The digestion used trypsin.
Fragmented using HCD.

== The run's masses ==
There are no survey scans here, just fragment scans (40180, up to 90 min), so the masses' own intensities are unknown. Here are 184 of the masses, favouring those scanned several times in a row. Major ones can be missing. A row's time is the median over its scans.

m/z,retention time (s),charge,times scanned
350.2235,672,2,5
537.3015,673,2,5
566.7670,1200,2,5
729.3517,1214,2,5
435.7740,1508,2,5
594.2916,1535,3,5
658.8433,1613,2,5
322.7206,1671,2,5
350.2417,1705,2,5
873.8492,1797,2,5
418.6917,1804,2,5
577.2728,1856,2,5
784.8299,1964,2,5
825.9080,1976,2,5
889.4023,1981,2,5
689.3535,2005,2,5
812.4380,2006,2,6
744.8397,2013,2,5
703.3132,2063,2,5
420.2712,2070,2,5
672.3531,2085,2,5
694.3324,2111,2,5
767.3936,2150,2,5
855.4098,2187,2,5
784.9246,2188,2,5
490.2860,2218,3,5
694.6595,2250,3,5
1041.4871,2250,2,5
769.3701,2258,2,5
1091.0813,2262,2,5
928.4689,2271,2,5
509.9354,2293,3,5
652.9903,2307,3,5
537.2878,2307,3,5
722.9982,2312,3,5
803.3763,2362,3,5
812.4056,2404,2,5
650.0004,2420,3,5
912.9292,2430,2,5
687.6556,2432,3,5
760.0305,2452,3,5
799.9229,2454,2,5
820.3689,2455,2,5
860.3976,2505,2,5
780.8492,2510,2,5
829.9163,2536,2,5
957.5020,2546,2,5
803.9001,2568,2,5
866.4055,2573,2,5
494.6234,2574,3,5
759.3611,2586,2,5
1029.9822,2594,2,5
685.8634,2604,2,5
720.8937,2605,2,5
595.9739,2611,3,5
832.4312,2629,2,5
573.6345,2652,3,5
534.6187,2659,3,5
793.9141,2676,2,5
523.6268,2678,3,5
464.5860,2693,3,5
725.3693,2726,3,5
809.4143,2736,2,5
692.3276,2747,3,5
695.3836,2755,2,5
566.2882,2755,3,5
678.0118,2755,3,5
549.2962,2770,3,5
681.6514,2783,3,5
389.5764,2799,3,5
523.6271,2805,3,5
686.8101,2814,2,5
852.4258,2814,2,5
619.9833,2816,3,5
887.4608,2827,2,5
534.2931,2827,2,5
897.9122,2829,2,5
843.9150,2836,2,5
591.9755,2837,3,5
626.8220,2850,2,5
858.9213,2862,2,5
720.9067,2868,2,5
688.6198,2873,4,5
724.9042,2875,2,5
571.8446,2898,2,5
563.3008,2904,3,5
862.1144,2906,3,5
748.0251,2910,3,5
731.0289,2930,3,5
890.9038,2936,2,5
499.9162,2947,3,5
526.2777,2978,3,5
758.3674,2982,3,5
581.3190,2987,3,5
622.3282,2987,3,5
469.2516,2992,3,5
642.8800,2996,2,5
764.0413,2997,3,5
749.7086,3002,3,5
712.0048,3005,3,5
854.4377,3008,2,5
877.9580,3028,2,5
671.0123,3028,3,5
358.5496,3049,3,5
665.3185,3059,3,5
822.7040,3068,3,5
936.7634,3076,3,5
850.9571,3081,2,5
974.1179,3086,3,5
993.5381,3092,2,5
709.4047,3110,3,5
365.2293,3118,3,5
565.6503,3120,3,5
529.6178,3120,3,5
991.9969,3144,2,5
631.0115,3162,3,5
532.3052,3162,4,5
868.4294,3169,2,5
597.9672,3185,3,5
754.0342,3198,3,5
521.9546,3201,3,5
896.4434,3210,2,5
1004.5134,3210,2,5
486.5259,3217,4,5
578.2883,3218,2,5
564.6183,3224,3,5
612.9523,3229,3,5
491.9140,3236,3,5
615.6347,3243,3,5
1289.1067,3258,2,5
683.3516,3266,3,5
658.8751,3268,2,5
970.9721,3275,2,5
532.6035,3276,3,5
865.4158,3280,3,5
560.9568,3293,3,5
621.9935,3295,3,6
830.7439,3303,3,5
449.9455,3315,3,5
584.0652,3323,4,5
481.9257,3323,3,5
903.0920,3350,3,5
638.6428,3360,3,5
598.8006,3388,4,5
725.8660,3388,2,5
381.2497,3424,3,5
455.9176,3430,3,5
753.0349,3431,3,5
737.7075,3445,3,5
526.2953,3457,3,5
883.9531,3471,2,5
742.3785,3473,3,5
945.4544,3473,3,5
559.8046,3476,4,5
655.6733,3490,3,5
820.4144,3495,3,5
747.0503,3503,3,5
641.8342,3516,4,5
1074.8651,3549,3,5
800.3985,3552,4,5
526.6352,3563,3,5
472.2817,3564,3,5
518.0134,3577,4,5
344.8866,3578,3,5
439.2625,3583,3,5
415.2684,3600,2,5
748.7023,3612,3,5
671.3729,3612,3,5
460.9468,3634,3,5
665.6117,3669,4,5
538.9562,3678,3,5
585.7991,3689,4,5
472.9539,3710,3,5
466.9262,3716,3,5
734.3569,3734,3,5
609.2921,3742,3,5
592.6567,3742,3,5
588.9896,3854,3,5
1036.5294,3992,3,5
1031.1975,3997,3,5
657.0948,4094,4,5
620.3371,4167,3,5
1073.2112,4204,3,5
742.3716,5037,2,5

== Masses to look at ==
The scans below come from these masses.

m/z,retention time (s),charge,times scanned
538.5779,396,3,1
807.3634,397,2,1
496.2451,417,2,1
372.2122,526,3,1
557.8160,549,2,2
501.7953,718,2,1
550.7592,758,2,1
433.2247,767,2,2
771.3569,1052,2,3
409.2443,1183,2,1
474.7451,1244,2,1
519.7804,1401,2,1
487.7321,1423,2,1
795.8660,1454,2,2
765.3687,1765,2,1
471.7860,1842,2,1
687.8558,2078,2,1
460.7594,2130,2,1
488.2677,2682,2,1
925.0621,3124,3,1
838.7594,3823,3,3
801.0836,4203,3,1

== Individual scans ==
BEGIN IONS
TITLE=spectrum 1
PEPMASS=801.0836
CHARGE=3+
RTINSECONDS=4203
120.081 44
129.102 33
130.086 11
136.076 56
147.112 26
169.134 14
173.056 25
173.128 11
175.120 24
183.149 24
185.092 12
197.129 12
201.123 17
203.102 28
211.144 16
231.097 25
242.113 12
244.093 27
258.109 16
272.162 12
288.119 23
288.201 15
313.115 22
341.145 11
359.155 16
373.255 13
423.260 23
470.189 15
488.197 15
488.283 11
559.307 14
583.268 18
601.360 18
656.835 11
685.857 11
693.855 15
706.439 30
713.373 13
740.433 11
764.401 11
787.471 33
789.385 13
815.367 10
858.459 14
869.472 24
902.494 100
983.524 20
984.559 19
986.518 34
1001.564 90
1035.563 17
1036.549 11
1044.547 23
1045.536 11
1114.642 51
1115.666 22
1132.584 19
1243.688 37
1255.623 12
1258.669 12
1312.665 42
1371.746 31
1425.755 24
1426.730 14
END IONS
Peak labels:
* 175.120 = y1
* 764.401 = y6
* 1035.563 = y9
* 1255.623 = y11
* 1312.665 = y12
* 656.835 = y12(2+)
* 1425.755 = y13
* 713.373 = y13(2+)
* 869.472 = y16(2+)
* 986.518 = y18(2+)
* 173.056 = b2
* 244.093 = b3
* 313.115 = b4-H2O
* 272.162 = SAI internal
* 120.081 = F immonium
* 136.076 = Y immonium
Candidates, best first:
* DGASVSFAQIIGGYSAIEQGFKR (prob. 90%)

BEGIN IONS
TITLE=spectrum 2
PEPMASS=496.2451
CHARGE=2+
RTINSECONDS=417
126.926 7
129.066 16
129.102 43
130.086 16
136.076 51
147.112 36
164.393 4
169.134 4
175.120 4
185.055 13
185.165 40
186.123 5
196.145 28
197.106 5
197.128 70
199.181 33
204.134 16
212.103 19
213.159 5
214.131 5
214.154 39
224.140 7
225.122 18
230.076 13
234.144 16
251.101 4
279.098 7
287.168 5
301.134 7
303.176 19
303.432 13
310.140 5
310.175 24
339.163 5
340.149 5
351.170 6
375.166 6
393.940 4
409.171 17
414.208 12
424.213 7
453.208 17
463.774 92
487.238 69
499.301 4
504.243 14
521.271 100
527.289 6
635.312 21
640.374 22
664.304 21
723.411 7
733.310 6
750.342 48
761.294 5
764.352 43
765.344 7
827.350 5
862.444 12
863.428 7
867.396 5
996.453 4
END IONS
Peak labels:
* 147.112 = y1
* 310.175 = y2
* 424.213 = y3
* 521.271 = y4
* 635.312 = y5
* 750.342 = y6
* 863.428 = y7
* 129.102 = y1-H2O
* 130.086 = y1-NH3
* 504.243 = y4-NH3
* 733.310 = y6-NH3
* 224.140 = b2-H2O
* 225.122 = b2-NH3
* 339.163 = b3-H2O
* 340.149 = b3-NH3
* 453.208 = b4-H2O
* 664.304 = b6-H2O
* 214.154 = a2
* 487.238 = precursor-H2O(2+)
* 212.103 = NP internal
* 230.076 = DN internal
* 375.166 = PNY internal
* 136.076 = Y immonium
Candidates, best first:
* QIDNPNYK (prob. 99%)

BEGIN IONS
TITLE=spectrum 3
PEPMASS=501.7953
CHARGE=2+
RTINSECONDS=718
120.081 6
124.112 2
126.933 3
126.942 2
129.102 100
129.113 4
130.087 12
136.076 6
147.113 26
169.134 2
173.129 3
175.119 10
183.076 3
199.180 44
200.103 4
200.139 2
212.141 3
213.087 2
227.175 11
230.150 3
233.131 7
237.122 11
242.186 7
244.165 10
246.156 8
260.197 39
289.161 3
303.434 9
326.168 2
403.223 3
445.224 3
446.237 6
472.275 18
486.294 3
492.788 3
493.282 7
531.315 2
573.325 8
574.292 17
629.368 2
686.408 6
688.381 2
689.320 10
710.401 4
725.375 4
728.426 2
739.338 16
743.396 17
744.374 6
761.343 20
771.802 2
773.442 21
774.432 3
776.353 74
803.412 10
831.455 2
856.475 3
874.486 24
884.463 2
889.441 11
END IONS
Peak labels:
* 147.113 = y1
* 260.197 = y2
* 472.275 = y4
* 573.325 = y5
* 686.408 = y6
* 773.442 = y7
* 874.486 = y8
* 230.150 = b2
* 531.315 = b5
* 743.396 = b7
* 856.475 = b8
* 129.102 = y1-H2O
* 130.087 = y1-NH3
* 242.186 = y2-H2O
* 212.141 = b2-H2O
* 725.375 = b7-H2O
* 492.788 = precursor-H2O(2+)
* 493.282 = precursor-NH3(2+)
Candidates, best first:
* KTSITPDLK (prob. 99%)

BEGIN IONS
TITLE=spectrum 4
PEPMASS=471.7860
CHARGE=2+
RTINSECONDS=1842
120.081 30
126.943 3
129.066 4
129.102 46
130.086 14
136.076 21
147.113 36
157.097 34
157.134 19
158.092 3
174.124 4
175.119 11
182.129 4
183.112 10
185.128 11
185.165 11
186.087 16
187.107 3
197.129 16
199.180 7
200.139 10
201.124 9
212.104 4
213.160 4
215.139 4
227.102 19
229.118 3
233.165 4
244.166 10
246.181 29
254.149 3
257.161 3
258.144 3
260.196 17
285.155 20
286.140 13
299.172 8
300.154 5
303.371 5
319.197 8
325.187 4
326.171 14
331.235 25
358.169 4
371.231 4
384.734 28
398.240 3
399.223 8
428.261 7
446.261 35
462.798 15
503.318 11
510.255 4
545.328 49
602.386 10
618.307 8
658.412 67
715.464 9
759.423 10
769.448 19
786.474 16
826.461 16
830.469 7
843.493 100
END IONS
Peak labels:
* 147.113 = y1
* 260.196 = y2
* 331.235 = y3
* 446.261 = y4
* 545.328 = y5
* 658.412 = y6
* 786.474 = y7
* 843.493 = y8
* 157.097 = b2
* 285.155 = b3
* 398.240 = b4
* 130.086 = y1-NH3
* 769.448 = y7-NH3
* 384.734 = y7-H2O(2+)
* 826.461 = y8-NH3
* 129.102 = a2
* 257.161 = a3
* 157.134 = AL-CO internal
* 158.092 = GQ-CO internal
* 185.128 = AL internal
* 185.165 = LV-CO internal
* 186.087 = GQ internal
* 213.160 = LV internal
* 286.140 = VDA internal
* 299.172 = GQL internal
* 300.154 = DAL internal
* 399.223 = LVDA internal
Candidates, best first:
* VGQLVDALK (prob. 99%)

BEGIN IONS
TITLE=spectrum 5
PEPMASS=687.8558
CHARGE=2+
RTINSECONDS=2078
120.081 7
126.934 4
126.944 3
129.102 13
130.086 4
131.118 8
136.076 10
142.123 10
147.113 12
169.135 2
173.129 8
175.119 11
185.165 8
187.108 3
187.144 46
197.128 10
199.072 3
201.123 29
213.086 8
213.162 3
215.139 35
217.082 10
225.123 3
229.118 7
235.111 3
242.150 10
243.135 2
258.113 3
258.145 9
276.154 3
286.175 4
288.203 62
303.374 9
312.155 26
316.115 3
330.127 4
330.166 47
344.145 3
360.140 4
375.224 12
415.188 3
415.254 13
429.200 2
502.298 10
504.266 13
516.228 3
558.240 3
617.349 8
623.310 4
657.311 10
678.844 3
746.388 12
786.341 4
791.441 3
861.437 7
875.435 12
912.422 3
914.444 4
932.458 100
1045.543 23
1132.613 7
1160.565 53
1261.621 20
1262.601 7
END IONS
Peak labels:
* 147.113 = y1
* 276.154 = y2
* 375.224 = y3
* 504.266 = y4
* 617.349 = y5
* 746.388 = y6
* 875.435 = y7
* 932.458 = y8
* 1045.543 = y9
* 1160.565 = y10
* 1261.621 = y11
* 215.139 = b2
* 330.166 = b3
* 129.102 = y1-H2O
* 130.086 = y1-NH3
* 258.145 = y2-H2O
* 914.444 = y8-H2O
* 197.128 = b2-H2O
* 312.155 = b3-H2O
* 187.144 = a2
* 678.844 = precursor-H2O(2+)
* 199.072 = TD-H2O internal
* 201.123 = DI-CO internal
* 217.082 = TD internal
* 225.123 = EI-H2O internal
* 229.118 = DI internal
* 243.135 = EI internal
* 316.115 = GEE internal
* 429.200 = IGEE internal
Candidates, best first:
* ITDIGEEIEVEK (prob. 99%)

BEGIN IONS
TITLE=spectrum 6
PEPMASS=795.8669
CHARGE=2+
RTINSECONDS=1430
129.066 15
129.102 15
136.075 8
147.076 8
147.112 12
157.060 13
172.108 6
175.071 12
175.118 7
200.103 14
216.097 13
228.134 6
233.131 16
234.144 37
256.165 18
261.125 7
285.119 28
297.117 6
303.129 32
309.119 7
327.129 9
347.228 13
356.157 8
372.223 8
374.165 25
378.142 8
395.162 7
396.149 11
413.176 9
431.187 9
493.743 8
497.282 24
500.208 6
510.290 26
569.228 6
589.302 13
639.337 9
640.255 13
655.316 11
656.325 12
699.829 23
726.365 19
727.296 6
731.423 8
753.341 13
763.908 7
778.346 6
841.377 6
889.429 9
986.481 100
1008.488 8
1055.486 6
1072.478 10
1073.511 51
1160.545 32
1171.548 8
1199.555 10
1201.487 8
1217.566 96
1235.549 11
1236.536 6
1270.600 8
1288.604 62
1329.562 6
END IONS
Peak labels:
* 147.112 = y1
* 234.144 = y2
* 347.228 = y3
* 510.290 = y4
* 639.337 = y5
* 726.365 = y6
* 889.429 = y7
* 986.481 = y8
* 493.743 = y8(2+)
* 1073.511 = y9
* 1160.545 = y10
* 1217.566 = y11
* 1288.604 = y12
* 175.071 = b2
* 303.129 = b3
* 374.165 = b4
* 431.187 = b5
* 129.102 = y1-H2O
* 1199.555 = y11-H2O
* 1270.600 = y12-H2O
* 699.829 = y13-H2O(2+)
* 157.060 = b2-H2O
* 285.119 = b3-H2O
* 356.157 = b4-H2O
* 413.176 = b5-H2O
* 500.208 = b6-H2O
* 147.076 = a2
* 129.066 = AG internal
* 172.108 = QA-CO internal
* 200.103 = QA internal
* 216.097 = SQ internal
* 261.125 = PY internal
* 640.255 = PYSEY internal
* 753.341 = PYSEYI internal
* 136.075 = Y immonium
Candidates, best first:
* SSQAGSSPYSEYISK (prob. 99%)
Probably co-isolated: AALVYGQM[+15.9949]NEPPGAR (2+, m/z 795.39): y1 175.118, b3 256.165, y5 497.282, y10 1072.478, y11 1235.549

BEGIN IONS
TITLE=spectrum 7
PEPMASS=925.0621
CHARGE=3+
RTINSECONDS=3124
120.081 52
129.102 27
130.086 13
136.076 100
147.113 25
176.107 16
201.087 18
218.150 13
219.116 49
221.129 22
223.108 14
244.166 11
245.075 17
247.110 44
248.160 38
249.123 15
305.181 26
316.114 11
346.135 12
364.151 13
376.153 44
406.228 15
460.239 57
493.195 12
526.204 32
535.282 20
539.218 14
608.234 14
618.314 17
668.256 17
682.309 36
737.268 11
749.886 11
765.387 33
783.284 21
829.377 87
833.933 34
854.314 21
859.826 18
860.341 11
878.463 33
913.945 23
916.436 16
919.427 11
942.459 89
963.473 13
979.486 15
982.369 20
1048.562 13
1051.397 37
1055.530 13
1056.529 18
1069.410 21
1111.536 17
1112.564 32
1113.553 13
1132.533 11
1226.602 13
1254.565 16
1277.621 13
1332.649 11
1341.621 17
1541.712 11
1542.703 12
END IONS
Peak labels:
* 147.113 = y1
* 218.150 = y2
* 305.181 = y3
* 406.228 = y4
* 682.309 = y6
* 829.377 = y7
* 942.459 = y8
* 1055.530 = y9
* 1112.564 = y10
* 1226.602 = y11
* 1341.621 = y12
* 1541.712 = y14
* 247.110 = b2
* 376.153 = b3
* 539.218 = b4
* 668.256 = b5
* 783.284 = b6
* 854.314 = b7
* 982.369 = b8
* 1069.410 = b9
* 129.102 = y1-H2O
* 130.086 = y1-NH3
* 878.463 = y8-CH4SO
* 1048.562 = y10-CH4SO
* 1051.397 = b9-H2O
* 219.116 = a2
* 201.087 = AE internal
* 245.075 = ED internal
* 316.114 = EDA internal
* 364.151 = YAE internal
* 120.081 = F immonium
* 136.076 = Y immonium
* 1056.529 = y9 13C
* 1542.703 = y14 13C
Candidates, best first:
* M[+15.9949]VEYEDAQSYAEDNGLLFM[+15.9949]ETSAK (prob. 90%)

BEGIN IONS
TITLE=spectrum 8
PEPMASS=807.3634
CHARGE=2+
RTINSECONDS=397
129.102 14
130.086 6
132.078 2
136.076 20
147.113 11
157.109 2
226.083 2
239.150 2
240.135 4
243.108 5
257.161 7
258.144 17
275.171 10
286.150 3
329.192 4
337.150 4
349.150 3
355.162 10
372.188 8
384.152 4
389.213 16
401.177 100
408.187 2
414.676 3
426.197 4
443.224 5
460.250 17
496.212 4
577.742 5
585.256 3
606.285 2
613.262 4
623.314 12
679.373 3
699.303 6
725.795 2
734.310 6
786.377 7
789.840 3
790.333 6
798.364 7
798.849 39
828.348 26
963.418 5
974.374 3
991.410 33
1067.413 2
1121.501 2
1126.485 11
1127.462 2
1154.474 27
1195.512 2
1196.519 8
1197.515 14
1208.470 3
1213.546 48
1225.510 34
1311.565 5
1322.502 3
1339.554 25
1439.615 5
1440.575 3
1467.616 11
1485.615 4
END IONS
Peak labels:
* 147.113 = y1
* 275.171 = y2
* 389.213 = y3
* 460.250 = y4
* 623.314 = y5
* 786.377 = y6
* 1213.546 = y10
* 286.150 = b2
* 401.177 = b3
* 585.256 = b5
* 699.303 = b6
* 828.348 = b7
* 414.676 = b7(2+)
* 991.410 = b8
* 496.212 = b8(2+)
* 1154.474 = b9
* 577.742 = b9(2+)
* 1225.510 = b10
* 613.262 = b10(2+)
* 1339.554 = b11
* 1467.616 = b12
* 734.310 = b12(2+)
* 129.102 = y1-H2O
* 130.086 = y1-NH3
* 257.161 = y2-H2O
* 258.144 = y2-NH3
* 372.188 = y3-NH3
* 443.224 = y4-NH3
* 606.285 = y5-NH3
* 1196.519 = y10-NH3
* 1439.615 = y12-H2O
* 384.152 = b3-NH3
* 725.795 = b12-NH3(2+)
* 963.418 = a8
* 1126.485 = a9
* 1197.515 = a10
* 1311.565 = a11
* 798.364 = precursor-H2O(2+)
* 798.849 = precursor-NH3(2+)
* 243.108 = NQ internal
* 349.150 = YAN internal
* 136.076 = Y immonium
Candidates, best first:
* REDPSNEYYANQK (prob. 99%)

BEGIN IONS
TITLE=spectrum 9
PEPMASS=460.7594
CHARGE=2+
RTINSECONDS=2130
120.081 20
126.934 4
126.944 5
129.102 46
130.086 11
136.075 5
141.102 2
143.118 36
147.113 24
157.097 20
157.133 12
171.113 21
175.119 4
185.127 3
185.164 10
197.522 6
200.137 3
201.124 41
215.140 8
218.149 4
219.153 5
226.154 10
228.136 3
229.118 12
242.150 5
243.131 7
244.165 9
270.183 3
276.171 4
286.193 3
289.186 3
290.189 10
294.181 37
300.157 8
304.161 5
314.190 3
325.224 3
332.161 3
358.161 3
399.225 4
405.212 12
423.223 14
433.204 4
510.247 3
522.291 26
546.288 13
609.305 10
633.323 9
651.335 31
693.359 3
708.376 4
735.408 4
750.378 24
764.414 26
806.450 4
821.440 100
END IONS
Peak labels:
* 147.113 = y1
* 294.181 = y2
* 423.223 = y3
* 522.291 = y4
* 651.335 = y5
* 764.414 = y6
* 821.440 = y7
* 157.097 = b2
* 270.183 = b3
* 399.225 = b4
* 130.086 = y1-NH3
* 276.171 = y2-H2O
* 405.212 = y3-H2O
* 633.323 = y5-H2O
* 129.102 = a2
* 143.118 = GL-CO internal
* 171.113 = GL internal
* 201.124 = EV-CO internal
* 229.118 = EV internal
* 300.157 = GLE internal
* 358.161 = EVE internal
* 120.081 = F immonium
Candidates, best first:
* VGLEVEFK (prob. 99%)

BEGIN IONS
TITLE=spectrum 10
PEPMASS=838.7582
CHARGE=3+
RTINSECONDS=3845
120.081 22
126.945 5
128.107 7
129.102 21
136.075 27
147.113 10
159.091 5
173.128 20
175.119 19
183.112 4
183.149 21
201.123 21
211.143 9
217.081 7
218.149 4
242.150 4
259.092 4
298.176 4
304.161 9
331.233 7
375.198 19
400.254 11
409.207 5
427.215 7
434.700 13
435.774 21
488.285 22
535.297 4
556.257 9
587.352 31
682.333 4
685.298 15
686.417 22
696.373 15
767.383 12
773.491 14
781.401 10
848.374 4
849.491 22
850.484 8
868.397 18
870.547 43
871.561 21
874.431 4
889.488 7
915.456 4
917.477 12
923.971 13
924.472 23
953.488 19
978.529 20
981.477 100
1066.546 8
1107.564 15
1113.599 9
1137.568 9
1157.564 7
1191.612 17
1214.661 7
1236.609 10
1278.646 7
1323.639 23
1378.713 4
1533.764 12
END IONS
Peak labels:
* 175.119 = y1
* 304.161 = y2
* 375.198 = y3
* 488.285 = y4
* 587.352 = y5
* 686.417 = y6
* 849.491 = y7
* 978.529 = y8
* 1107.564 = y9
* 1236.609 = y10
* 1323.639 = y11
* 1533.764 = y13
* 767.383 = y13(2+)
* 535.297 = b5
* 682.333 = b6
* 868.397 = b8
* 434.700 = b8(2+)
* 981.477 = b9
* 1191.612 = b11
* 1278.646 = b12
* 1066.546 = y19-H2O(2+)
* 917.477 = b9-CH4SO
* 953.488 = a9
* 173.128 = LS-CO internal
* 183.112 = LS-H2O internal
* 183.149 = LP-CO internal
* 201.123 = LS internal
* 211.143 = LP internal
* 217.081 = SE internal
* 259.092 = EE internal
* 298.176 = PLS internal
* 427.215 = PLSE internal
* 556.257 = PLSEE internal
* 685.298 = PLSEEE internal
* 136.075 = Y immonium
Candidates, best first:
* [-17.0265]-QRPAVM[+15.9949]EGLPLSEEEYVVLAER (prob. 99%)

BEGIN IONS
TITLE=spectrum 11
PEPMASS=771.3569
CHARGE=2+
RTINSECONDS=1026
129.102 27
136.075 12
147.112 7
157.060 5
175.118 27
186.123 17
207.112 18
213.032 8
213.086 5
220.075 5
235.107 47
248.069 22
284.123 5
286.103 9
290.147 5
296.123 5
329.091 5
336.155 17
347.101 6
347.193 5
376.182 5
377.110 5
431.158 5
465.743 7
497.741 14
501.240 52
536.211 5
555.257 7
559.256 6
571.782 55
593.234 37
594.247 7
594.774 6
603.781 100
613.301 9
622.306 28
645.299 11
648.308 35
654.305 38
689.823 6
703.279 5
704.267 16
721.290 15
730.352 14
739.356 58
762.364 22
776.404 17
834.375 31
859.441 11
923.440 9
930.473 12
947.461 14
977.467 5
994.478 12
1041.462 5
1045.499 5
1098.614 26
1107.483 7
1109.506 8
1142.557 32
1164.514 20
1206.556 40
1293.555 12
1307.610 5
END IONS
Peak labels:
* 175.118 = y1
* 290.147 = y2
* 501.240 = y4
* 648.308 = y5
* 776.404 = y6
* 923.440 = y7
* 994.478 = y8
* 497.741 = y8(2+)
* 1109.506 = y9
* 555.257 = y9(2+)
* 1206.556 = y10
* 603.781 = y10(2+)
* 1307.610 = y11
* 654.305 = y11(2+)
* 689.823 = y12(2+)
* 235.107 = b2
* 336.155 = b3
* 1041.462 = b9
* 859.441 = y7-CH4SO
* 930.473 = y8-CH4SO
* 465.743 = y8-CH4SO(2+)
* 1045.499 = y9-CH4SO
* 1142.557 = y10-CH4SO
* 571.782 = y10-CH4SO(2+)
* 594.774 = y10-H2O(2+)
* 622.306 = y11-CH4SO(2+)
* 645.299 = y11-H2O(2+)
* 977.467 = b9-CH4SO
* 207.112 = a2
* 739.356 = precursor-CH4SO(2+)
* 213.086 = PD internal
* 284.123 = PDA internal
* 431.158 = PDAM[+15.9949] internal
* 559.256 = PDAM[+15.9949]K internal
* 136.075 = Y immonium
Candidates, best first:
* YATPDAM[+15.9949]KFPNDR (prob. 99%)

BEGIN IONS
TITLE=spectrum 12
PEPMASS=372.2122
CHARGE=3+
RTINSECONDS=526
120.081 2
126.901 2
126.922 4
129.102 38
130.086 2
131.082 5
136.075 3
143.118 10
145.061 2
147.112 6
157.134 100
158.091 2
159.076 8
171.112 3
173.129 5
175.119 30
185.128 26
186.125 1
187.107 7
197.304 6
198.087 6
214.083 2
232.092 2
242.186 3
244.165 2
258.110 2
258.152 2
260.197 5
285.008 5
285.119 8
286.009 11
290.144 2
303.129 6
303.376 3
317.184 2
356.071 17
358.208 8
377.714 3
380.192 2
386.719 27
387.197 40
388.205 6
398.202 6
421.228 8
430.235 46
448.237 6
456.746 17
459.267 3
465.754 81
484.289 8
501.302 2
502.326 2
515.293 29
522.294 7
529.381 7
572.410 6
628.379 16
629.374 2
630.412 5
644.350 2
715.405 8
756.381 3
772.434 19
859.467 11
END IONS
Peak labels:
* 175.119 = y1
* 290.144 = y2
* 387.197 = y3
* 515.293 = y4
* 258.152 = y4(2+)
* 628.379 = y5
* 715.405 = y6
* 358.208 = y6(2+)
* 772.434 = y7
* 386.719 = y7(2+)
* 859.467 = y8
* 430.235 = y8(2+)
* 465.754 = y9(2+)
* 522.294 = y10(2+)
* 185.128 = b2
* 158.091 = y1-NH3
* 377.714 = y7-H2O(2+)
* 421.228 = y8-H2O(2+)
* 456.746 = y9-H2O(2+)
* 157.134 = a2
* 131.082 = AS-CO internal
* 145.061 = SG internal
* 159.076 = AS internal
* 214.083 = SGS-H2O internal
* 232.092 = SGS internal
* 242.186 = IK internal
* 303.129 = ASGS internal
Candidates, best first:
* ALASGSIKPDR (prob. 99%)

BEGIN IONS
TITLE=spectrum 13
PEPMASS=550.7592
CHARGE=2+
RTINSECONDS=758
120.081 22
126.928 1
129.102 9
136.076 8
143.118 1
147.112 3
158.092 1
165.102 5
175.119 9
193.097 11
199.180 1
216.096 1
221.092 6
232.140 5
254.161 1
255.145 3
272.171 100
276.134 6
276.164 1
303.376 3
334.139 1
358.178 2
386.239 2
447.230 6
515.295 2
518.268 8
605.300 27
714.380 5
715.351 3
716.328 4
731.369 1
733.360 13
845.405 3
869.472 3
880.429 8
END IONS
Peak labels:
* 175.119 = y1
* 276.164 = y2
* 447.230 = y4
* 518.268 = y5
* 605.300 = y6
* 733.360 = y7
* 880.429 = y8
* 221.092 = b2
* 158.092 = y1-NH3
* 715.351 = y7-H2O
* 716.328 = y7-NH3
* 358.178 = y7-H2O(2+)
* 193.097 = a2
* 216.096 = QS internal
* 276.134 = FQ internal
* 120.081 = F immonium
* 136.076 = Y immonium
Candidates, best first:
* GYFQSAGNTR (prob. 99%)

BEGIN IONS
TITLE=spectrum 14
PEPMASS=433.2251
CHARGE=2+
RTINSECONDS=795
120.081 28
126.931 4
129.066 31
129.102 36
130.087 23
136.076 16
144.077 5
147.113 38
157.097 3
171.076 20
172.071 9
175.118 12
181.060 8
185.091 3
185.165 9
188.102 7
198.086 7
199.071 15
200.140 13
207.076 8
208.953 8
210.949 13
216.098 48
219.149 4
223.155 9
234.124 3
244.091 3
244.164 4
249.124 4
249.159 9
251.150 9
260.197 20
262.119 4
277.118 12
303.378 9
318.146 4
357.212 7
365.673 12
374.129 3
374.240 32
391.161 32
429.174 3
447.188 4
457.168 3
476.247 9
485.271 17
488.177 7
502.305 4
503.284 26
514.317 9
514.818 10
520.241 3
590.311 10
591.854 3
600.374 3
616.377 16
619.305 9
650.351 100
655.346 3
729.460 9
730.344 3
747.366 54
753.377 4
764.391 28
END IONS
Peak labels:
* 147.113 = y1
* 260.197 = y2
* 374.240 = y3
* 503.284 = y4
* 650.351 = y5
* 764.391 = y6
* 216.098 = b2
* 129.102 = y1-H2O
* 130.087 = y1-NH3
* 357.212 = y3-NH3
* 485.271 = y4-H2O
* 747.366 = y6-NH3
* 198.086 = b2-H2O
* 199.071 = b2-NH3
* 188.102 = a2
* 234.124 = NF-CO internal
* 244.091 = EN internal
* 249.124 = FE-CO internal
* 262.119 = NF internal
* 277.118 = FE internal
* 391.161 = NFE internal
* 120.081 = F immonium
Candidates, best first:
* TNFENIK (prob. 99%)

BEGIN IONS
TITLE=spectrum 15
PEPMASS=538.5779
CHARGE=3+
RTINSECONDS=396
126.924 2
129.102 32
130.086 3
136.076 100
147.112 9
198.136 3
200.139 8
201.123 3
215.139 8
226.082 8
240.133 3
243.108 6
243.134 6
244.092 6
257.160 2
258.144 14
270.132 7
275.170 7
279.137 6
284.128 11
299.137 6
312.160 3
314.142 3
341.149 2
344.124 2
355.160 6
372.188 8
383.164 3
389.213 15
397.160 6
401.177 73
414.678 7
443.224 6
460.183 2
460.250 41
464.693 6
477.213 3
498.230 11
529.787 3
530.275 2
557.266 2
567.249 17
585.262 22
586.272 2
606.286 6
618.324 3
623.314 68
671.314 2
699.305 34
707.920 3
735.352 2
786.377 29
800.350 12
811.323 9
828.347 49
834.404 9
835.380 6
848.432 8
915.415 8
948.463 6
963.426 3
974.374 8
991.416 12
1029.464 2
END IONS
The same neutral mass as scan 8, at another charge and at about the same time. Shared peaks include that scan's b7(2+), b8, y1, y2, y3, y4, y5 and y6.
Peak labels:
* 147.112 = y1
* 275.170 = y2
* 389.213 = y3
* 460.250 = y4
* 623.314 = y5
* 312.160 = y5(2+)
* 786.377 = y6
* 915.415 = y7
* 1029.464 = y8
* 401.177 = b3
* 498.230 = b4
* 585.262 = b5
* 699.305 = b6
* 828.347 = b7
* 414.678 = b7(2+)
* 991.416 = b8
* 129.102 = y1-H2O
* 130.086 = y1-NH3
* 257.160 = y2-H2O
* 258.144 = y2-NH3
* 372.188 = y3-NH3
* 443.224 = y4-NH3
* 606.286 = y5-NH3
* 383.164 = b3-H2O
* 567.249 = b5-H2O
* 284.128 = b5-H2O(2+)
* 341.149 = b6-H2O(2+)
* 811.323 = b7-NH3
* 974.374 = b8-NH3
* 557.266 = a5
* 671.314 = a6
* 800.350 = a7
* 226.082 = NE-H2O internal
* 243.108 = NQ internal
* 244.092 = NE internal
* 299.137 = PSN internal
* 136.076 = Y immonium
Candidates, best first:
* REDPSNEYYANQK (prob. 99%)

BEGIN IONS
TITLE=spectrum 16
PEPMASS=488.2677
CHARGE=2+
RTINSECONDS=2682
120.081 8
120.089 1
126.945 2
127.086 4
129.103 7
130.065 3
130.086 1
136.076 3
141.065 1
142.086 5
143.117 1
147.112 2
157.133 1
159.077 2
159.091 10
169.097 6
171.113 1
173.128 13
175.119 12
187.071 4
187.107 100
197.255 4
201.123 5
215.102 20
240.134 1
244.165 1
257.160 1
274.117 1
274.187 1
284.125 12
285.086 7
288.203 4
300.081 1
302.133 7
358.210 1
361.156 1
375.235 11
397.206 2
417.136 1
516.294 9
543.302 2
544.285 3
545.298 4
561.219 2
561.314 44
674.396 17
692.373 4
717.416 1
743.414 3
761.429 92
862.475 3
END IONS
Peak labels:
* 175.119 = y1
* 274.187 = y2
* 375.235 = y3
* 561.314 = y4
* 674.396 = y5
* 761.429 = y6
* 215.102 = b2
* 302.133 = b3
* 257.160 = y2-NH3
* 358.210 = y3-NH3
* 543.302 = y4-H2O
* 544.285 = y4-NH3
* 743.414 = y6-H2O
* 284.125 = b3-H2O
* 397.206 = b4-H2O
* 187.107 = a2
* 173.128 = SL-CO internal
* 201.123 = SL internal
* 159.091 = W immonium
Candidates, best first:
* DVSLWTVR (prob. 99%)

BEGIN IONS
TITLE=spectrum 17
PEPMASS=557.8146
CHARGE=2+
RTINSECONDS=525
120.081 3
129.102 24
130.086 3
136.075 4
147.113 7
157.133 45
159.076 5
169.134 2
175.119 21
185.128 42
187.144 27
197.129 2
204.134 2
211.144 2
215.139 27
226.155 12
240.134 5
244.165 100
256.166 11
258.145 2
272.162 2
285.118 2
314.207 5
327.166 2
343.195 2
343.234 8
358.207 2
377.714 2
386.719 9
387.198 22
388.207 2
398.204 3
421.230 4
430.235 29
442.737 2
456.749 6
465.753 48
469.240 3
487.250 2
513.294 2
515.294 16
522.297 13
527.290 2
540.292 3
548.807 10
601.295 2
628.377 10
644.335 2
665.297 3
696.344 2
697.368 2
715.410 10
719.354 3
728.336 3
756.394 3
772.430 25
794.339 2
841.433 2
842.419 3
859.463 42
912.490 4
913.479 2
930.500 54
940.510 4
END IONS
Same neutral mass as scan 12, in a different charge state and at about the same time. Shared peaks include scan 12's y6, y6(2+), y7, y7(2+), y8, y8(2+), y9(2+) and y10(2+).
Peak labels:
* 175.119 = y1
* 387.198 = y3
* 515.294 = y4
* 628.377 = y5
* 715.410 = y6
* 358.207 = y6(2+)
* 772.430 = y7
* 386.719 = y7(2+)
* 859.463 = y8
* 430.235 = y8(2+)
* 930.500 = y9
* 465.753 = y9(2+)
* 522.297 = y10(2+)
* 185.128 = b2
* 256.166 = b3
* 343.195 = b4
* 487.250 = b6
* 940.510 = b10
* 377.714 = y7-H2O(2+)
* 421.230 = y8-H2O(2+)
* 912.490 = y9-H2O
* 913.479 = y9-NH3
* 456.749 = y9-H2O(2+)
* 513.294 = y10-H2O(2+)
* 469.240 = b6-H2O
* 157.133 = a2
* 548.807 = precursor-H2O(2+)
* 159.076 = AS internal
* 226.155 = KP internal
* 240.134 = GSI-H2O internal
* 258.145 = GSI internal
* 272.162 = LAS internal
Candidates, best first:
* ALASGSIKPDR (prob. 99%)

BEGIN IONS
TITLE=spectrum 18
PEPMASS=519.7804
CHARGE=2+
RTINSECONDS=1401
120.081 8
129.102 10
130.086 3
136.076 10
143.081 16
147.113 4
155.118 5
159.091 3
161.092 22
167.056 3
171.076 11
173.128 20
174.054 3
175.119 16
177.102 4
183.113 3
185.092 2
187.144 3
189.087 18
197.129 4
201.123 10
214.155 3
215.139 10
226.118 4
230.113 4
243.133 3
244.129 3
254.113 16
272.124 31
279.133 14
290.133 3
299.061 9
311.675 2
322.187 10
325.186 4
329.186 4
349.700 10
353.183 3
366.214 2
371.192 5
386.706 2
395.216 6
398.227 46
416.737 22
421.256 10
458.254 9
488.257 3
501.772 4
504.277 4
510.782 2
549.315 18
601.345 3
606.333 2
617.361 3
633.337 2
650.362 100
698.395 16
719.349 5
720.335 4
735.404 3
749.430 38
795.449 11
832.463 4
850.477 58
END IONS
Peak labels:
* 175.119 = y1
* 322.187 = y2
* 421.256 = y3
* 549.315 = y4
* 650.362 = y5
* 749.430 = y6
* 850.477 = y7
* 189.087 = b2
* 290.133 = b3
* 633.337 = y5-NH3
* 366.214 = y6-H2O(2+)
* 832.463 = y7-H2O
* 416.737 = y7-H2O(2+)
* 171.076 = b2-H2O
* 272.124 = b3-H2O
* 371.192 = b4-H2O
* 161.092 = a2
* 510.782 = precursor-H2O(2+)
* 173.128 = TV-CO internal
* 183.113 = TV-H2O internal
* 201.123 = TV internal
* 230.113 = TQ internal
* 120.081 = F immonium
Candidates, best first:
* STTVTQVFR (prob. 99%)

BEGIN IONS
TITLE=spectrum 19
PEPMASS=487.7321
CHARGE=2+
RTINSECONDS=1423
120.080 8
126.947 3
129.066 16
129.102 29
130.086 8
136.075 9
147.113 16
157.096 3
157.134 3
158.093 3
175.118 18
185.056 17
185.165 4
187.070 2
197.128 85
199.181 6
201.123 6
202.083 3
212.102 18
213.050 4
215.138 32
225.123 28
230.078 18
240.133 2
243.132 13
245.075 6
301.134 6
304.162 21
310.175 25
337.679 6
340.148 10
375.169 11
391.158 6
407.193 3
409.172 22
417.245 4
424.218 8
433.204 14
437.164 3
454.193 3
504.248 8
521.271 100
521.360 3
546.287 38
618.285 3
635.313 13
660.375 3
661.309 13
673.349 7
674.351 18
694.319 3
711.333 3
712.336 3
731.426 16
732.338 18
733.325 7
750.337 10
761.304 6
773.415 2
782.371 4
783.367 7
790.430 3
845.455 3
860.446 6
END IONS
Against scan 2, the neutral mass is about 17.03 Da lighter. The peaks in common include scan 2's y1, y2, y3, y4, y5 and y6.
Peak labels:
* 147.113 = y1
* 310.175 = y2
* 424.218 = y3
* 521.271 = y4
* 635.313 = y5
* 750.337 = y6
* 225.123 = b2
* 340.148 = b3
* 454.193 = b4
* 129.102 = y1-H2O
* 130.086 = y1-NH3
* 407.193 = y3-NH3
* 504.248 = y4-NH3
* 618.285 = y5-NH3
* 437.164 = b4-NH3
* 197.128 = a2
* 202.083 = DN-CO internal
* 212.102 = NP internal
* 230.078 = DN internal
* 136.075 = Y immonium
Candidates, best first:
* [-17.0265]-QIDNPNYK (prob. 99%)

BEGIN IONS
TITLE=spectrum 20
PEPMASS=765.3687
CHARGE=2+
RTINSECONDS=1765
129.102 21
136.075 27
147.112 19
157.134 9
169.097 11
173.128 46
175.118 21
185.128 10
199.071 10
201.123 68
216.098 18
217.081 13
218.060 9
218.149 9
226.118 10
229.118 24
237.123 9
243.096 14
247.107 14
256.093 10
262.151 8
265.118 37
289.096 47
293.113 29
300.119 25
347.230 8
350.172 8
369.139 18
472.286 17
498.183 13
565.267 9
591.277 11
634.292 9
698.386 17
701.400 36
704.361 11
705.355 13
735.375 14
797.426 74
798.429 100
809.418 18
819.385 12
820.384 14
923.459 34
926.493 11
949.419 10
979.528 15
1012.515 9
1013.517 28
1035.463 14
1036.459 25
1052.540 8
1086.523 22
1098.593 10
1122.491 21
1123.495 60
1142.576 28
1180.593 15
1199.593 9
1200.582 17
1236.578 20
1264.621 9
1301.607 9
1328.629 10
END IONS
Peak labels:
* 147.112 = y1
* 218.149 = y2
* 809.418 = y7
* 923.459 = y8
* 1086.523 = y9
* 1200.582 = y10
* 1301.607 = y11
* 229.118 = b2
* 129.102 = y1-H2O
* 705.355 = y6-NH3
* 201.123 = a2
* 136.075 = Y immonium
Candidates, best first:
* DITNYNSFQQTAK (prob. 99%)

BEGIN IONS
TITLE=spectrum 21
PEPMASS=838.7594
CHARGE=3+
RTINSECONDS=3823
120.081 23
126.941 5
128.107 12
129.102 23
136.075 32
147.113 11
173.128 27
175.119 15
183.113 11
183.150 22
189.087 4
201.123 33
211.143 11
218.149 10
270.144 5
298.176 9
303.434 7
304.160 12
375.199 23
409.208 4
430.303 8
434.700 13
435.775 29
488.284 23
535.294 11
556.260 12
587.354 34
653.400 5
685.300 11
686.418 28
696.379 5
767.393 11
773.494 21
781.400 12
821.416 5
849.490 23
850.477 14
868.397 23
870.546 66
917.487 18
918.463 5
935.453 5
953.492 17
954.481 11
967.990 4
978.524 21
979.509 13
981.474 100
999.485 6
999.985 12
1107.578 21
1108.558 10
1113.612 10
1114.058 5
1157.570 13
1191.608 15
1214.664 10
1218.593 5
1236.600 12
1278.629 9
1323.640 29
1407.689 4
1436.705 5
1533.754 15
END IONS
Same precursor as scan 10 and at about the same time. The peaks in common include that scan's y6, y7, y8, y9, y10, y11, y13 and y13(2+).
Peak labels:
* 175.119 = y1
* 304.160 = y2
* 375.199 = y3
* 488.284 = y4
* 587.354 = y5
* 686.418 = y6
* 849.490 = y7
* 978.524 = y8
* 1107.578 = y9
* 1236.600 = y10
* 1323.640 = y11
* 1436.705 = y12
* 1533.754 = y13
* 767.393 = y13(2+)
* 535.294 = b5
* 868.397 = b8
* 434.700 = b8(2+)
* 981.474 = b9
* 1191.608 = b11
* 1278.629 = b12
* 1407.689 = b13
* 1218.593 = y10-H2O
* 917.487 = b9-CH4SO
* 173.128 = LS-CO internal
* 183.113 = LS-H2O internal
* 183.150 = LP-CO internal
* 201.123 = LS internal
* 211.143 = LP internal
* 298.176 = PLS internal
* 556.260 = PLSEE internal
* 685.300 = PLSEEE internal
* 136.075 = Y immonium
Candidates, best first:
* [-17.0265]-QRPAVM[+15.9949]EGLPLSEEEYVVLAER (prob. 99%)

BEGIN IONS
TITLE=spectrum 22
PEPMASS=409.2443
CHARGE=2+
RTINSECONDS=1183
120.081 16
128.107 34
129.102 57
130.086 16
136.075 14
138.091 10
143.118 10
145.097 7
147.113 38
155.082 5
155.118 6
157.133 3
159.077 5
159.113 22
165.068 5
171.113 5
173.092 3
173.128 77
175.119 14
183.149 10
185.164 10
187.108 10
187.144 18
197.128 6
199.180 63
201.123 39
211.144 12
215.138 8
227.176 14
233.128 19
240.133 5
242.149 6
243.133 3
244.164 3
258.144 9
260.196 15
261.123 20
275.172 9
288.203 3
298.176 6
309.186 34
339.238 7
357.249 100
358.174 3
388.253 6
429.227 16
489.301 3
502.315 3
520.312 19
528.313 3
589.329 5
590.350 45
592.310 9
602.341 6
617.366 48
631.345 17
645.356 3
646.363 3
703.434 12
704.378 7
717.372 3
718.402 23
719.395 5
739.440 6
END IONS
Peak labels:
* 147.113 = y1
* 260.196 = y2
* 357.249 = y3
* 520.312 = y4
* 617.366 = y5
* 309.186 = y5(2+)
* 201.123 = b2
* 298.176 = b3
* 129.102 = y1-H2O
* 130.086 = y1-NH3
* 339.238 = y3-H2O
* 173.128 = a2
* 183.149 = PL-CO internal
* 211.144 = PL internal
* 233.128 = PY-CO internal
* 261.123 = PY internal
* 358.174 = PYP internal
* 136.075 = Y immonium
Candidates, best first:
* VTPYPLK (prob. 99%)

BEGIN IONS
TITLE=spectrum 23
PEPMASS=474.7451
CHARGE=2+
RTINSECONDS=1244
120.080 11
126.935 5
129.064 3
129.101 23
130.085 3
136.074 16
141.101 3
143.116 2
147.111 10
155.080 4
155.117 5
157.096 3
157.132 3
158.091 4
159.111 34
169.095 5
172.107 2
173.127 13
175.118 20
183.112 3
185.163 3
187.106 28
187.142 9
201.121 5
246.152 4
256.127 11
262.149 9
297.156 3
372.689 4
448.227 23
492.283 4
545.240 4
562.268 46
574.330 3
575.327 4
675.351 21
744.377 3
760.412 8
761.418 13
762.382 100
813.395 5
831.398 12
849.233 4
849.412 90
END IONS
Peak labels:
* 175.118 = y1
* 262.149 = y2
* 448.227 = y3
* 562.268 = y4
* 675.351 = y5
* 762.382 = y6
* 849.412 = y7
* 187.106 = b2
* 158.091 = y1-NH3
* 545.240 = y4-NH3
* 744.377 = y6-H2O
* 372.689 = y6-H2O(2+)
* 831.398 = y7-H2O
* 169.095 = b2-H2O
* 256.127 = b3-H2O
* 159.111 = a2
* 173.127 = SL-CO internal
* 183.112 = SL-H2O internal
* 201.121 = SL internal
Candidates, best first:
* VSSLNWSR (prob. 90%)

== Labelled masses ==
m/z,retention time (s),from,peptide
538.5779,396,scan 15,REDPSNEYYANQK
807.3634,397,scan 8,REDPSNEYYANQK
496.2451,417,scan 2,QIDNPNYK
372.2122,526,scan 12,ALASGSIKPDR
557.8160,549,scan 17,ALASGSIKPDR
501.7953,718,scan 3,KTSITPDLK
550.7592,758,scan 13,GYFQSAGNTR
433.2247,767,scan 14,TNFENIK
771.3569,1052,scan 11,YATPDAM[+15.9949]KFPNDR
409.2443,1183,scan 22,VTPYPLK
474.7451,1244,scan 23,VSSLNWSR
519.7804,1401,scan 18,STTVTQVFR
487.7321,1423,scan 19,[-17.0265]-QIDNPNYK
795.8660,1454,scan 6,SSQAGSSPYSEYISK
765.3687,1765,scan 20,DITNYNSFQQTAK
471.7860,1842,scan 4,VGQLVDALK
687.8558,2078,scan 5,ITDIGEEIEVEK
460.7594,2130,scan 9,VGLEVEFK
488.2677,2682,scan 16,DVSLWTVR
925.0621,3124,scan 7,M[+15.9949]VEYEDAQSYAEDNGLLFM[+15.9949]ETSAK
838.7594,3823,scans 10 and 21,[-17.0265]-QRPAVM[+15.9949]EGLPLSEEEYVVLAER
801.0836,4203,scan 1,DGASVSFAQIIGGYSAIEQGFKR